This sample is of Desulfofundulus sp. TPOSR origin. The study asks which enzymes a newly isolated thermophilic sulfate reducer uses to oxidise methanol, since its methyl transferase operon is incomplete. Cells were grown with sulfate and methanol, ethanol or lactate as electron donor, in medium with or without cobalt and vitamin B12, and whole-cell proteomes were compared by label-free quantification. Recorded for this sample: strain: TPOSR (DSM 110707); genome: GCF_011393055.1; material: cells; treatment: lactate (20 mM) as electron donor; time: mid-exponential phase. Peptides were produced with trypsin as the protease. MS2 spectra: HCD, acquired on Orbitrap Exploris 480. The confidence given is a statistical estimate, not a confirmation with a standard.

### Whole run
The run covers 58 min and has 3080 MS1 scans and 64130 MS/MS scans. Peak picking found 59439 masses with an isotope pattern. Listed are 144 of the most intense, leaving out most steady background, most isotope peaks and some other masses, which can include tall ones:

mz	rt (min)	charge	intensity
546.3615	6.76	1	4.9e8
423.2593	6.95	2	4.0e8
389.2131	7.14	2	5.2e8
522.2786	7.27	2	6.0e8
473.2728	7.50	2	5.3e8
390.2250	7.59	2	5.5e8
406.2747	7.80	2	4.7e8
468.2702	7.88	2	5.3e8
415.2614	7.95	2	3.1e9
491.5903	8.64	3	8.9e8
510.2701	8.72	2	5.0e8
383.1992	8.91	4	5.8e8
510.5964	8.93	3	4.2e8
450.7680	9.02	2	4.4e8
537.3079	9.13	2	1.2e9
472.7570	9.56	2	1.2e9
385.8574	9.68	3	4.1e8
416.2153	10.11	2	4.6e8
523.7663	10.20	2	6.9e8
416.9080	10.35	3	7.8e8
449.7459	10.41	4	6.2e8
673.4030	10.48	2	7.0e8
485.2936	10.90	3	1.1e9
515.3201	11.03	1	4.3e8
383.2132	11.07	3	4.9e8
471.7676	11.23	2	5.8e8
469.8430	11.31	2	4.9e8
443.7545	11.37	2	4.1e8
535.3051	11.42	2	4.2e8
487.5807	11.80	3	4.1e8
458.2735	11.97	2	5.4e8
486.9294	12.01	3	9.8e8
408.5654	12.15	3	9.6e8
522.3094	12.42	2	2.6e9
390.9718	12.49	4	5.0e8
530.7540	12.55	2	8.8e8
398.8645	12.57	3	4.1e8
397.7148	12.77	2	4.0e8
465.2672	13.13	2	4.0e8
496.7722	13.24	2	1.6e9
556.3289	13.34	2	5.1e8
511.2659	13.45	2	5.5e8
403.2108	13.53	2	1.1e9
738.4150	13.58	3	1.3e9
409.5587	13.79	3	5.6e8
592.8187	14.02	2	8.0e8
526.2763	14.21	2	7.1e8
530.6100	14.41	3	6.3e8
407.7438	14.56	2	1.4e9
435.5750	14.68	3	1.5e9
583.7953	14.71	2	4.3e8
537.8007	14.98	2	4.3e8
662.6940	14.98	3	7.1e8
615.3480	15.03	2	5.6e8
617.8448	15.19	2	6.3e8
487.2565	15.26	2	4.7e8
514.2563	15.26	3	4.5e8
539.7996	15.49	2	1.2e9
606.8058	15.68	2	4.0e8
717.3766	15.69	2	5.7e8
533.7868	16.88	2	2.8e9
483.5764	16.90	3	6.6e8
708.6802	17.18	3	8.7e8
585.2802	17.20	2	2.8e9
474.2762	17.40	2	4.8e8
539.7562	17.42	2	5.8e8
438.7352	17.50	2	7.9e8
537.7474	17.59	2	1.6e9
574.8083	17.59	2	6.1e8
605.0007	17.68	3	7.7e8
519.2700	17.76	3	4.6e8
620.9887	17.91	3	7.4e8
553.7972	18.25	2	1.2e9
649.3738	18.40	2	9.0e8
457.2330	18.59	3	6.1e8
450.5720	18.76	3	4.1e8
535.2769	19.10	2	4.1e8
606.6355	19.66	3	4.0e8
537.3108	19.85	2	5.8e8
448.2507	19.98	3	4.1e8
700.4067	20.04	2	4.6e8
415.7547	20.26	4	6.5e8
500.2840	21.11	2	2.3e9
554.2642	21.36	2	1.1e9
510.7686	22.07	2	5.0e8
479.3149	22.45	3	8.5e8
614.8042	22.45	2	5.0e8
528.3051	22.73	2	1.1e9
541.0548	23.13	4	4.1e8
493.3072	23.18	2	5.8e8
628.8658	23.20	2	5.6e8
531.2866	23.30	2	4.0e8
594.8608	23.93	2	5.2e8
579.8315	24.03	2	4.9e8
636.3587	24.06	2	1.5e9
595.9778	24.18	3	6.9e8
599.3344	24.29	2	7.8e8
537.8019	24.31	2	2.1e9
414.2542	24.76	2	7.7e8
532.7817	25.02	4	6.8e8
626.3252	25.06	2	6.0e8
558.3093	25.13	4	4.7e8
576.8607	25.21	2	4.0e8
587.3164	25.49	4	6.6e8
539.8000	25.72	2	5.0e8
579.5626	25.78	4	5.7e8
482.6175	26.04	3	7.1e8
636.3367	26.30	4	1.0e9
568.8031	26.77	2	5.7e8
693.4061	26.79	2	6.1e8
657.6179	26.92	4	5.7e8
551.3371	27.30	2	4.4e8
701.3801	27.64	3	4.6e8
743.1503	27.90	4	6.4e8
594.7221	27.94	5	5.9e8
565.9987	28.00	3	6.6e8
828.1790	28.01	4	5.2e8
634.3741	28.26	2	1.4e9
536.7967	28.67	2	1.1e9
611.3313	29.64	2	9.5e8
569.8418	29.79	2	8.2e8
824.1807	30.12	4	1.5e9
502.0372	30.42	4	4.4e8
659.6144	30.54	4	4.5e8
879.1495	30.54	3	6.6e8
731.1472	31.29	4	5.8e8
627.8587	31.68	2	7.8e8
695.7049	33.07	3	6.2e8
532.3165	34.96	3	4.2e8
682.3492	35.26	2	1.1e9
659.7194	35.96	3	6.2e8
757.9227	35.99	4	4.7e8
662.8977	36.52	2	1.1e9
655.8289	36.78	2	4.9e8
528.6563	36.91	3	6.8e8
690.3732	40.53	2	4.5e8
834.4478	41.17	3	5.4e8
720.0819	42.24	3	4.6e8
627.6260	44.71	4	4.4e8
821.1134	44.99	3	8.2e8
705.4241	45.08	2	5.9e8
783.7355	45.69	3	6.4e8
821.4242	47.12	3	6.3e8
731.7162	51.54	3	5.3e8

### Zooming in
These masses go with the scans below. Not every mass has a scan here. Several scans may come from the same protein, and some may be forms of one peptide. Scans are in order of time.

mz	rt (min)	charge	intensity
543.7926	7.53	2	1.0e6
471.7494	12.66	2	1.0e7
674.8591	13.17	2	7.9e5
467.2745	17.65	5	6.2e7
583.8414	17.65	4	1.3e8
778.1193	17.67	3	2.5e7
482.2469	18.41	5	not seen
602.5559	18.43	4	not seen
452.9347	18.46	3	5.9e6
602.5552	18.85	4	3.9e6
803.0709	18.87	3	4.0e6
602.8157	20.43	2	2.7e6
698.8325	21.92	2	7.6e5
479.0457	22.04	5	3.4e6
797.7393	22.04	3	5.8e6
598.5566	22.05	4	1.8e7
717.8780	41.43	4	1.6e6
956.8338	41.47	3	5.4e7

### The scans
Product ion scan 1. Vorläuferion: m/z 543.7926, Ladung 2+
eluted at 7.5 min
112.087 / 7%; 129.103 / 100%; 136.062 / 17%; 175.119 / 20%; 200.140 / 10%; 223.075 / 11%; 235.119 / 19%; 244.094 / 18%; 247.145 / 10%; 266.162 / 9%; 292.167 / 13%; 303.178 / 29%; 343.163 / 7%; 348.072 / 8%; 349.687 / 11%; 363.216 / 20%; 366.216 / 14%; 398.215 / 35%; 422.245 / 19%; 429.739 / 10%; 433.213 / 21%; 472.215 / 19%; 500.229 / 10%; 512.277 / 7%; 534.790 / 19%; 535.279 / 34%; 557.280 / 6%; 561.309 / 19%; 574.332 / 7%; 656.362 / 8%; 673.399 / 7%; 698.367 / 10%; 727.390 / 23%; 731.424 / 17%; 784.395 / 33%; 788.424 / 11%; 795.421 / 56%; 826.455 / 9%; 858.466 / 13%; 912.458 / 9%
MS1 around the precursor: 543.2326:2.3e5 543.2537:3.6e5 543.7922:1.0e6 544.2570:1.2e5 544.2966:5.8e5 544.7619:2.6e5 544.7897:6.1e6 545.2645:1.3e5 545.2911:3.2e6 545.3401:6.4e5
Explained peaks:
223.075: y2 +M[Oxidation]G
433.213: y4 +PI
561.309: y5 +K
698.367: y6 +H
349.687: y6^2
795.421: y7 +P
398.215: y7^2
292.167: b2 +KY
731.424: y7-64
366.216: y7-64^2
534.790: p-18^2
535.279: p-17^2
363.216: int. PHK
Leading candidate: KYPHKPIM[Oxidation]G, probability 99%
From: Acetyltransferase (SAMN02745219_01243, A0A1M6ELP2, Desulfofundulus thermosubterraneus)

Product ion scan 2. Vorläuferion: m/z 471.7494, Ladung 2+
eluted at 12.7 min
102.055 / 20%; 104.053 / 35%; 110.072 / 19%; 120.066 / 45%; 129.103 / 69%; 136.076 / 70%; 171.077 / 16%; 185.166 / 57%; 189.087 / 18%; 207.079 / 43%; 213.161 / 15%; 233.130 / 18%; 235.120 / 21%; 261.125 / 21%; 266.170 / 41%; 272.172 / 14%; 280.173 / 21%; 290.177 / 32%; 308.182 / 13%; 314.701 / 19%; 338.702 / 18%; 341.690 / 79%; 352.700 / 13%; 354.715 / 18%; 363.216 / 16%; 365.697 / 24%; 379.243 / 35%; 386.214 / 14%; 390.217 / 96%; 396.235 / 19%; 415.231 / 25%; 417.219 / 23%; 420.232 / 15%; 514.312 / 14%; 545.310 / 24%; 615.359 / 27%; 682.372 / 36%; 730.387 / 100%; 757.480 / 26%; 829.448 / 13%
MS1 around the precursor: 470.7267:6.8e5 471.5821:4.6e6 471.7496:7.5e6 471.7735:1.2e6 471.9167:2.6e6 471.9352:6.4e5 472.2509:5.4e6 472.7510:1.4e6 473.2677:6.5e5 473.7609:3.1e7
Explained peaks:
207.079: y2 +MG
417.219: y4 +PI
545.310: y5 +K
682.372: y6 +H
341.690: y6^2
390.217: y7^2 +P
261.125: b2 +YP
233.130: a2
363.216: int. PHK
104.053: M immonium
110.072: H immonium
136.076: Y immonium
Leading candidate: YPHKPIMG, probability 98%
From: Acetyltransferase (SAMN02745219_01243, A0A1M6ELP2, Desulfofundulus thermosubterraneus)

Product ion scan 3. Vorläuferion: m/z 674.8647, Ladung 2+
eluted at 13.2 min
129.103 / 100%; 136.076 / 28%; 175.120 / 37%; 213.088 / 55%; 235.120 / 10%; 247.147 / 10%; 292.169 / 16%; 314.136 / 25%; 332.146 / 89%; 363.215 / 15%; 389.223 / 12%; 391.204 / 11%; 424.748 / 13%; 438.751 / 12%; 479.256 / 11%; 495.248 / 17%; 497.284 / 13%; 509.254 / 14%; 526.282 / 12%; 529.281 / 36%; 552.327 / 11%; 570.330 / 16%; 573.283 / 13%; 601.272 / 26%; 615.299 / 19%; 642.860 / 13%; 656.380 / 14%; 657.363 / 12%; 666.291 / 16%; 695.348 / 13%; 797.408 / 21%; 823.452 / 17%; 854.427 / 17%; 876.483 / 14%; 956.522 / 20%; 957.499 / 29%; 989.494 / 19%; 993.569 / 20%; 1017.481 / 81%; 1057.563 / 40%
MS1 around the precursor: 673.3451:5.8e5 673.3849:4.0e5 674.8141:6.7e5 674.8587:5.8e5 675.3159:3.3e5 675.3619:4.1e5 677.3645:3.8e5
Explained peaks:
695.348: y6
823.452: y7 +K
1057.563: y9 +PH
529.281: y9^2
292.169: b2 +KY
389.223: b3 +P
526.282: b4 +H
993.569: y9-64
509.254: b4-17
497.284: b8-18^2
136.076: Y immonium
Leading candidate: KYPHKPIM[Oxidation]GVY, probability 35%; or something else, probability 65%
From: Acetyltransferase (SAMN02745219_01243, A0A1M6ELP2, Desulfofundulus thermosubterraneus), if the peptide is right

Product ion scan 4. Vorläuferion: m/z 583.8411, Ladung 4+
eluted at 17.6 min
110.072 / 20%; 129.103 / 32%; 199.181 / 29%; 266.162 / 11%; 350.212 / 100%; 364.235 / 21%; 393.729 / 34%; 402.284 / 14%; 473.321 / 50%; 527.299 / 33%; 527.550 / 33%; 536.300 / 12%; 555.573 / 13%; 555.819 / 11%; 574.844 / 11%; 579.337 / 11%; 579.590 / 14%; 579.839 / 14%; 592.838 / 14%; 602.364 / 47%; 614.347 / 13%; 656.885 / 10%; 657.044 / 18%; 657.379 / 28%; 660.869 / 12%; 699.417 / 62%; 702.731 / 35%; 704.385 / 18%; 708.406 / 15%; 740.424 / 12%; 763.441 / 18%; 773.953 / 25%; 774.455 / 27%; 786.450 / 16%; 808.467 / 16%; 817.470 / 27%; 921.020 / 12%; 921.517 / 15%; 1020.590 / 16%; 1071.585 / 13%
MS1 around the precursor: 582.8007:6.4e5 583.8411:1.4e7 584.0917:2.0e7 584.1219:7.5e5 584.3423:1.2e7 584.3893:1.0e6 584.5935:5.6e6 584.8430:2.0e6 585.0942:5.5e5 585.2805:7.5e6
Explained peaks:
402.284: y3 +VRK
473.321: y4 +A
602.364: y5 +E
699.417: y6 +P
350.212: y6^2
786.450: y7 +S
393.729: y7^2
1071.585: y10 +GLD
536.300: y10^2
592.838: y11^2 +I
656.885: y12^2 +K
763.441: y15^2 +GGV
921.020: y18^2 +TDV
614.347: y18^3
657.044: y19^3 +K
702.731: y20^3 +H
527.299: y20^4
740.424: y21^3 +L
555.573: y21^4
364.235: b3 +ILH
708.406: b6 +KTD
921.517: b9 +VGG
1020.590: b10 +V
574.844: b11^2 +K
773.953: b15^2
817.470: b16^2 +S
129.103: y1-18
808.467: b16-18^2
199.181: a2
579.337: p-18^4
579.590: p-17^4
266.162: int. HK
110.072: H immonium
527.550: y20^4 iso1
555.819: y21^4 iso1
579.839: p-17^4 iso1
657.379: y19^3 iso1
774.455: b15^2 iso1
Leading candidate: ILHKTDVGGVKIGLDSPEAVRK, probability 99%
From: Acetyltransferase (SAMN02745219_01243, A0A1M6ELP2, Desulfofundulus thermosubterraneus)

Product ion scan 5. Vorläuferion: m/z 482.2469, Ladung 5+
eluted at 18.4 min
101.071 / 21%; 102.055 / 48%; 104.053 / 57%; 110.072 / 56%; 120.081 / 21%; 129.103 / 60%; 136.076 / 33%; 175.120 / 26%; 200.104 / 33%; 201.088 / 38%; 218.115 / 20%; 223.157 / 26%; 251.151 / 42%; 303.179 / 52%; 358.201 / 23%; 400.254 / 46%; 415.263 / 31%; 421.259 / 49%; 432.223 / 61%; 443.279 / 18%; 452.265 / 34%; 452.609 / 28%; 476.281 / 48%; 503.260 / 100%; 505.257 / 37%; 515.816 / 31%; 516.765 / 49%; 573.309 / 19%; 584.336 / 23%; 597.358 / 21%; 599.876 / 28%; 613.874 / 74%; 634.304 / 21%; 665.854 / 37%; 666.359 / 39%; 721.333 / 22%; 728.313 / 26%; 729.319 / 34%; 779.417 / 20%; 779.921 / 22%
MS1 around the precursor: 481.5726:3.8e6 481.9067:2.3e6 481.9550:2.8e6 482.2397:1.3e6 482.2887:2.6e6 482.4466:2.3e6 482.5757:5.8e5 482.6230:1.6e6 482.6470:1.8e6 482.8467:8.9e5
Explained peaks:
175.120: y1 +R
303.179: y3 +GA
432.223: y4 +E
503.260: y5 +A
634.304: y6 +M
721.333: y7 +S
251.151: b6^3
665.854: b11^2
779.417: b14^2 +LGG
102.055: E immonium
104.053: M immonium
110.072: H immonium
136.076: Y immonium
666.359: b11^2 iso1
779.921: b14^2 iso1
Leading candidate: KYPHKPIM[Oxidation]GVYLGGESMAEGAR, probability 90%
From: Acetyltransferase (SAMN02745219_01243, A0A1M6ELP2, Desulfofundulus thermosubterraneus)

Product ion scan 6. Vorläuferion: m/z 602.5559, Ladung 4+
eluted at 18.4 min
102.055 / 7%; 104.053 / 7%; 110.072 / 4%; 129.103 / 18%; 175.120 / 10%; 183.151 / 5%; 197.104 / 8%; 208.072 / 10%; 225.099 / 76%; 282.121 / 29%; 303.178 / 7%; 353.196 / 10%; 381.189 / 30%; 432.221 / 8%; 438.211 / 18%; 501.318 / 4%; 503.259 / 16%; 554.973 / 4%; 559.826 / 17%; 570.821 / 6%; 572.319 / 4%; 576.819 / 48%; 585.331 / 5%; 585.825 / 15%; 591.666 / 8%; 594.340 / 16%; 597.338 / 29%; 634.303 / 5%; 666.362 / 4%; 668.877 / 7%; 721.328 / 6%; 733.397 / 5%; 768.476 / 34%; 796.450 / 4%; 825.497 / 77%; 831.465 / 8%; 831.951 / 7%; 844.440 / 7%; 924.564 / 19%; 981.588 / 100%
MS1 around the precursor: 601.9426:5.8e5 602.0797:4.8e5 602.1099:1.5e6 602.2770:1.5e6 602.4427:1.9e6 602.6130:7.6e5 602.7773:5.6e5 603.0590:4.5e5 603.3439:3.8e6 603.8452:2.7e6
The same neutral mass as scan 5, in a different charge state and at about the same time. Shared peaks include that scan's y1, y3, y4, y5, y6 and y7.
Explained peaks:
175.120: y1 +R
303.178: y3 +GA
432.221: y4 +E
503.259: y5 +A
634.303: y6 +M
721.328: y7 +S
102.055: E immonium
104.053: M immonium
110.072: H immonium
Leading candidate: KYPHKPIM[Oxidation]GVYLGGESMAEGAR, probability 90%
From: Acetyltransferase (SAMN02745219_01243, A0A1M6ELP2, Desulfofundulus thermosubterraneus)
Looks chimeric with: SHGVGPGILAAAR (2+), giving b2 225.099, b3 282.121, b4 381.189, b5 438.211, y5 501.318, y8 768.476, y9 825.497, y10 924.564, y11 981.588

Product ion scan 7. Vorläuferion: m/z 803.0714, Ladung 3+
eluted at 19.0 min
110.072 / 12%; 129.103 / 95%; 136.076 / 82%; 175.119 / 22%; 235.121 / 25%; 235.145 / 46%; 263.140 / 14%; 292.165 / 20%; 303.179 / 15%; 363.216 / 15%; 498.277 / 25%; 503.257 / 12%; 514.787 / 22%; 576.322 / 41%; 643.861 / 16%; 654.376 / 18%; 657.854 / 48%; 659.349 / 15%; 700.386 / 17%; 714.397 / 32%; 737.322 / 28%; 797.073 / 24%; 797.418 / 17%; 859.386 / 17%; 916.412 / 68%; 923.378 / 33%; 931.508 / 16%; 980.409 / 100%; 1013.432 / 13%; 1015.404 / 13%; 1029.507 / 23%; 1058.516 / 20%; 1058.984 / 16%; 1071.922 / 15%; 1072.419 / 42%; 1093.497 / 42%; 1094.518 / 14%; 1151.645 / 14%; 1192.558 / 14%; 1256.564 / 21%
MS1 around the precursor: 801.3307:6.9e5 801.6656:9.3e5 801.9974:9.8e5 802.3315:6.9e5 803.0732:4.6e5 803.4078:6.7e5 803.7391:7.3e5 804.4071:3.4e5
The same neutral mass as scan 6, in a different charge state. A modification may sit on another residue here, which would move the fragments between the two sites. The peaks in common include scan 6's y1, y3 and y5.
Explained peaks:
175.119: y1 +R
303.179: y3 +GA
503.257: y5 +AE
737.322: y7 +SM[Oxidation]
923.378: y9 +GE
980.409: y10 +G
1093.497: y11 +L
1256.564: y12 +Y
1058.516: y20^2
292.165: b2 +KY
654.376: b5 +PHK
498.277: b8^2 +PIM
1151.645: b10 +GV
576.322: b10^2
657.854: b11^2 +Y
714.397: b12^2 +L
859.386: y9-64
916.412: y10-64
1192.558: y12-64
797.073: p-18^3
235.121: int. PH
235.145: int. VY-28
263.140: int. VY
363.216: int. PHK
110.072: H immonium
136.076: Y immonium
Leading candidate: KYPHKPIMGVYLGGESM[Oxidation]AEGAR, probability 99%
From: Acetyltransferase (SAMN02745219_01243, A0A1M6ELP2, Desulfofundulus thermosubterraneus)

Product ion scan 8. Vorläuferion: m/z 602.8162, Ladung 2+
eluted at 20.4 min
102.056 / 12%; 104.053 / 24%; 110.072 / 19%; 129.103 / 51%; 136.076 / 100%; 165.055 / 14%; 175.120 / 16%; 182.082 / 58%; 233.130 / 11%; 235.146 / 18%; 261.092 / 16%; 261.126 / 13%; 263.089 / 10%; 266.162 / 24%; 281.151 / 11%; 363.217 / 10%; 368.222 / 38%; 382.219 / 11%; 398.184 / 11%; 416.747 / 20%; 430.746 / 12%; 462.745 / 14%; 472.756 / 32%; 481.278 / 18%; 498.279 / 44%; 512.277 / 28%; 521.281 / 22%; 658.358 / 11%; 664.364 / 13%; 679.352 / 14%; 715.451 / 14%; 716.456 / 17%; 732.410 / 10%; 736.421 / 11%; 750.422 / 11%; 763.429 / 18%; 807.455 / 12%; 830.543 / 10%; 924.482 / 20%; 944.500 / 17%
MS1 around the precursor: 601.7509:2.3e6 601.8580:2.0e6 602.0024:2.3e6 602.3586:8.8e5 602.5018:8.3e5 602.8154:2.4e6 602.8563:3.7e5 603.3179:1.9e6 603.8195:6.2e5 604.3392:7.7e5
Compared with scan 2, the neutral mass is about 262.13 Da heavier. Shared peaks include scan 2's b2. Shifted by that mass, divided by the ion's charge: scan 2's y4 to 679.352 (y6 here), y5 to 807.455 (y7 here), y6 to 944.500 (y8 here), y6^2 to 472.756 (y8^2 here), y7^2 to 521.281 (y9^2 here).
Explained peaks:
182.082: y1 +Y
281.151: y2 +V
679.352: y6
807.455: y7 +K
944.500: y8 +H
472.756: y8^2
521.281: y9^2 +P
261.126: b2 +YP
398.184: b3 +H
736.421: b6 +KPI
924.482: b8 +MG
462.745: b8^2
512.277: b9^2 +V
233.130: a2
266.162: int. HK
363.217: int. PHK
498.279: int. PIMGV
104.053: M immonium
110.072: H immonium
136.076: Y immonium
Leading candidate: YPHKPIMGVY, probability 99%
From: Acetyltransferase (SAMN02745219_01243, A0A1M6ELP2, Desulfofundulus thermosubterraneus)

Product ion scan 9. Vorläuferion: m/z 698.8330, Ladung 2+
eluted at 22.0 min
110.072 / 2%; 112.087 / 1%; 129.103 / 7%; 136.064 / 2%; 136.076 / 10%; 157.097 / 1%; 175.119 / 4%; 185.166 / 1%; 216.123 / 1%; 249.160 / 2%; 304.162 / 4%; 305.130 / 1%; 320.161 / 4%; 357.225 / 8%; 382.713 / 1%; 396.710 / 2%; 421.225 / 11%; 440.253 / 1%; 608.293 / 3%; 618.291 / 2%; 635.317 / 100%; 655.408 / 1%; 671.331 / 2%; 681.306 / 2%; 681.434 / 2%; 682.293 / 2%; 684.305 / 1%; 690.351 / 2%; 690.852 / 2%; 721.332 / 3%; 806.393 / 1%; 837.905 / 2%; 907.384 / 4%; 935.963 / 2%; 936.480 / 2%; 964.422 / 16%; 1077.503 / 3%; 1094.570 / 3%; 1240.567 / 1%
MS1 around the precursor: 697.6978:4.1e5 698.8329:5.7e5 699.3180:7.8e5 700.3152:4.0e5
Explained peaks:
175.119: y1 +R
721.332: y7
964.422: y10 +GGE
1077.503: y11 +L
1240.567: y12 +Y
157.097: b2 +GV
320.161: b3 +Y
129.103: a2
112.087: R-17 immonium
136.076: Y immonium
Leading candidate: GVYLGGESMAEGAR, probability 90%
From: Acetyltransferase (SAMN02745219_01243, A0A1M6ELP2, Desulfofundulus thermosubterraneus)

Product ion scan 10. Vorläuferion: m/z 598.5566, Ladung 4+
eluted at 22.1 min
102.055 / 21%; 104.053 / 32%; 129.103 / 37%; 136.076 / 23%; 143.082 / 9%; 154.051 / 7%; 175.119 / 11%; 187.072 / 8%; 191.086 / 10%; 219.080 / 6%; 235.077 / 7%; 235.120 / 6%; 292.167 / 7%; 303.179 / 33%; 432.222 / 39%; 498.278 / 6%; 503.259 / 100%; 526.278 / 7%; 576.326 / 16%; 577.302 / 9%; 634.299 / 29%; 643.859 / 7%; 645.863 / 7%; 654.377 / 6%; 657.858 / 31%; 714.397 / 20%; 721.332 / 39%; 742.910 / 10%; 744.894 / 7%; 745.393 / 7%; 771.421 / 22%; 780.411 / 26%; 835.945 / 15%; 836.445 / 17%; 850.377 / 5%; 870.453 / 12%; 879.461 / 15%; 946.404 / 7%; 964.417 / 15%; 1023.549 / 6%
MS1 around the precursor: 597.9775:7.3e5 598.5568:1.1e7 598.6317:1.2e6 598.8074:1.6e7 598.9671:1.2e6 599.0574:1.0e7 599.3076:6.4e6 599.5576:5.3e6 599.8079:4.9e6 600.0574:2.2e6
Relative to scan 7, the neutral mass is about 16.00 Da lighter. Recurring here: scan 7's b5, b8^2, b10^2, b11^2, b12^2, y1, y3 and y5. Shifted by that mass: scan 7's y7 to 721.332, y10 to 964.417.
Explained peaks:
175.119: y1 +R
303.179: y3 +GA
432.222: y4 +E
503.259: y5 +A
634.299: y6 +M
721.332: y7 +S
850.377: y8 +E
964.417: y10 +GG
292.167: b2 +KY
526.278: b4 +PH
654.377: b5 +K
498.278: b8^2 +PIM
576.326: b10^2 +GV
657.858: b11^2 +Y
714.397: b12^2 +L
742.910: b13^2 +G
771.421: b14^2 +G
835.945: b15^2 +E
879.461: b16^2 +S
946.404: y10-18
870.453: b16-18^2
187.072: int. GE
191.086: int. SM-28
219.080: int. SM
235.120: int. PH
102.055: E immonium
104.053: M immonium
136.076: Y immonium
836.445: b15^2 iso1
Leading candidate: KYPHKPIMGVYLGGESMAEGAR, probability 99%
From: Acetyltransferase (SAMN02745219_01243, A0A1M6ELP2, Desulfofundulus thermosubterraneus)

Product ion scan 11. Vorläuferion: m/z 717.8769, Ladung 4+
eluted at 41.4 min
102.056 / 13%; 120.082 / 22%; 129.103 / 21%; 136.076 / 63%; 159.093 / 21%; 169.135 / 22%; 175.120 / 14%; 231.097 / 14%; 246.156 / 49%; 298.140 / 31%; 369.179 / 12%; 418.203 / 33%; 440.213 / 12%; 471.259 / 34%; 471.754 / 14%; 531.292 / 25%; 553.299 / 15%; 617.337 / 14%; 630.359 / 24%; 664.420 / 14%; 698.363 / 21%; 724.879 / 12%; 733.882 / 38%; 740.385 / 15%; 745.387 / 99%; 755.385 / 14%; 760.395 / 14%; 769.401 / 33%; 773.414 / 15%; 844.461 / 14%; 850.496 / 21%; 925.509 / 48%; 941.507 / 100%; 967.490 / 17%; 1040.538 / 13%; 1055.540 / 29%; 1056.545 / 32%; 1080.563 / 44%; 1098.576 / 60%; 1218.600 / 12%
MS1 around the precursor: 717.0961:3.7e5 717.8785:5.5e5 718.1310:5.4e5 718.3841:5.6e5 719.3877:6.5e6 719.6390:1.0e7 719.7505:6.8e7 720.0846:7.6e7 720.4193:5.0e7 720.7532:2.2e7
Explained peaks:
175.120: y1 +R
246.156: y2 +A
418.203: y4 +GD
531.292: y5 +L
630.359: y6 +V
745.387: y7 +D
844.461: y8 +V
941.507: y9 +P
471.259: y9^2
1055.540: y10 +N
1218.600: y11 +Y
231.097: b2 +ET
1098.576: b10
698.363: b13^2 +PAE
733.882: b14^2 +A
769.401: b15^2 +A
967.490: b9-18
1080.563: b10-18
724.879: b14-18^2
760.395: b15-18^2
102.056: a1
298.140: int. PAE
369.179: int. PAEA
440.213: int. PAEAA
553.299: int. PAEAAL
136.076: Y immonium
1056.545: y10 iso1
Leading candidate: ETIED[Methyl]LRGGLPAEAALYNPVDVLGDAR, probability 45%; or ETIEDLR[Methyl]GGLPAEAALYNPVDVLGDAR, probability 20%; or ETIE[Methyl]DLRGGLPAEAALYNPVDVLGDAR, probability 20%; or something else, probability 15%
Too few site-determining ions to place the modification firmly.
From: Acetyltransferase (SAMN02745219_01243, A0A1M6ELP2, Desulfofundulus thermosubterraneus)

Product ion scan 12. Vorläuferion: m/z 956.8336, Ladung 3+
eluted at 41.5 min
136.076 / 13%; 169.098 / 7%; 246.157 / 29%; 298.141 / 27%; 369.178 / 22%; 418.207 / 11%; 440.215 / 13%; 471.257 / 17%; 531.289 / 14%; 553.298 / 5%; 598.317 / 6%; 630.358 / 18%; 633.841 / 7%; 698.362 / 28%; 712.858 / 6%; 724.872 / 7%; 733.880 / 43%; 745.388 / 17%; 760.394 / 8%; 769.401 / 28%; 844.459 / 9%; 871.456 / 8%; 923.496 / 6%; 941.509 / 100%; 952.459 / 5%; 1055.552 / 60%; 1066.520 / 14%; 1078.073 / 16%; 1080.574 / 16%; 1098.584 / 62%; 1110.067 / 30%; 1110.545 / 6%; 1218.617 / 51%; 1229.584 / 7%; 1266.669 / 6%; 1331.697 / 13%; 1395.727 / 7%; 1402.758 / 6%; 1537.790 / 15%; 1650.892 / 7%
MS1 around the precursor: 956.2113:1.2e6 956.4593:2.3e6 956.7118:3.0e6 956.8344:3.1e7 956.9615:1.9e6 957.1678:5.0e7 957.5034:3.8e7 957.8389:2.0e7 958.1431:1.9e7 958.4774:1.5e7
Explained peaks: no ion series assigned
Leading candidate: unknown

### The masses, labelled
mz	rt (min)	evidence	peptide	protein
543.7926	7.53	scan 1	KYPHKPIM[Oxidation]G	Acetyltransferase (A0A1M6ELP2)
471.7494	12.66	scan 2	YPHKPIMG	Acetyltransferase (A0A1M6ELP2)
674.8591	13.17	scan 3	KYPHKPIM[Oxidation]GVY (only a guess)	Acetyltransferase (A0A1M6ELP2), if the peptide is right
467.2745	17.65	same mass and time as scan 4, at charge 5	ILHKTDVGGVKIGLDSPEAVRK	Acetyltransferase (A0A1M6ELP2)
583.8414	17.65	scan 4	ILHKTDVGGVKIGLDSPEAVRK	Acetyltransferase (A0A1M6ELP2)
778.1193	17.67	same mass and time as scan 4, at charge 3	ILHKTDVGGVKIGLDSPEAVRK	Acetyltransferase (A0A1M6ELP2)
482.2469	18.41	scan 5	KYPHKPIM[Oxidation]GVYLGGESMAEGAR	Acetyltransferase (A0A1M6ELP2)
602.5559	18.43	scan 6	KYPHKPIM[Oxidation]GVYLGGESMAEGAR	Acetyltransferase (A0A1M6ELP2)
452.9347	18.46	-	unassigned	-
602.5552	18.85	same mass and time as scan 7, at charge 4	KYPHKPIMGVYLGGESM[Oxidation]AEGAR	Acetyltransferase (A0A1M6ELP2)
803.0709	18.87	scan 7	KYPHKPIMGVYLGGESM[Oxidation]AEGAR	Acetyltransferase (A0A1M6ELP2)
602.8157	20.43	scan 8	YPHKPIMGVY	Acetyltransferase (A0A1M6ELP2)
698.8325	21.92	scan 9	GVYLGGESMAEGAR	Acetyltransferase (A0A1M6ELP2)
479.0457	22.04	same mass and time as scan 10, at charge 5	KYPHKPIMGVYLGGESMAEGAR	Acetyltransferase (A0A1M6ELP2)
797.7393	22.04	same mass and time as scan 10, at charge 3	KYPHKPIMGVYLGGESMAEGAR	Acetyltransferase (A0A1M6ELP2)
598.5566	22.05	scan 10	KYPHKPIMGVYLGGESMAEGAR	Acetyltransferase (A0A1M6ELP2)
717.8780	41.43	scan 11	ETIED[Methyl]LRGGLPAEAALYNPVDVLGDAR (site uncertain)	Acetyltransferase (A0A1M6ELP2)
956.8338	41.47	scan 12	unassigned	-

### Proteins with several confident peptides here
- Scans 1, 2, 4, 5, 6, 7, 8, 9, 10 and 11: 7 peptides of Acetyltransferase (SAMN02745219_01243, A0A1M6ELP2, Desulfofundulus thermosubterraneus). These scans cover residues 302-328, 373-394 and 506-527 of its 671 residues. Scan 3 may belong here too.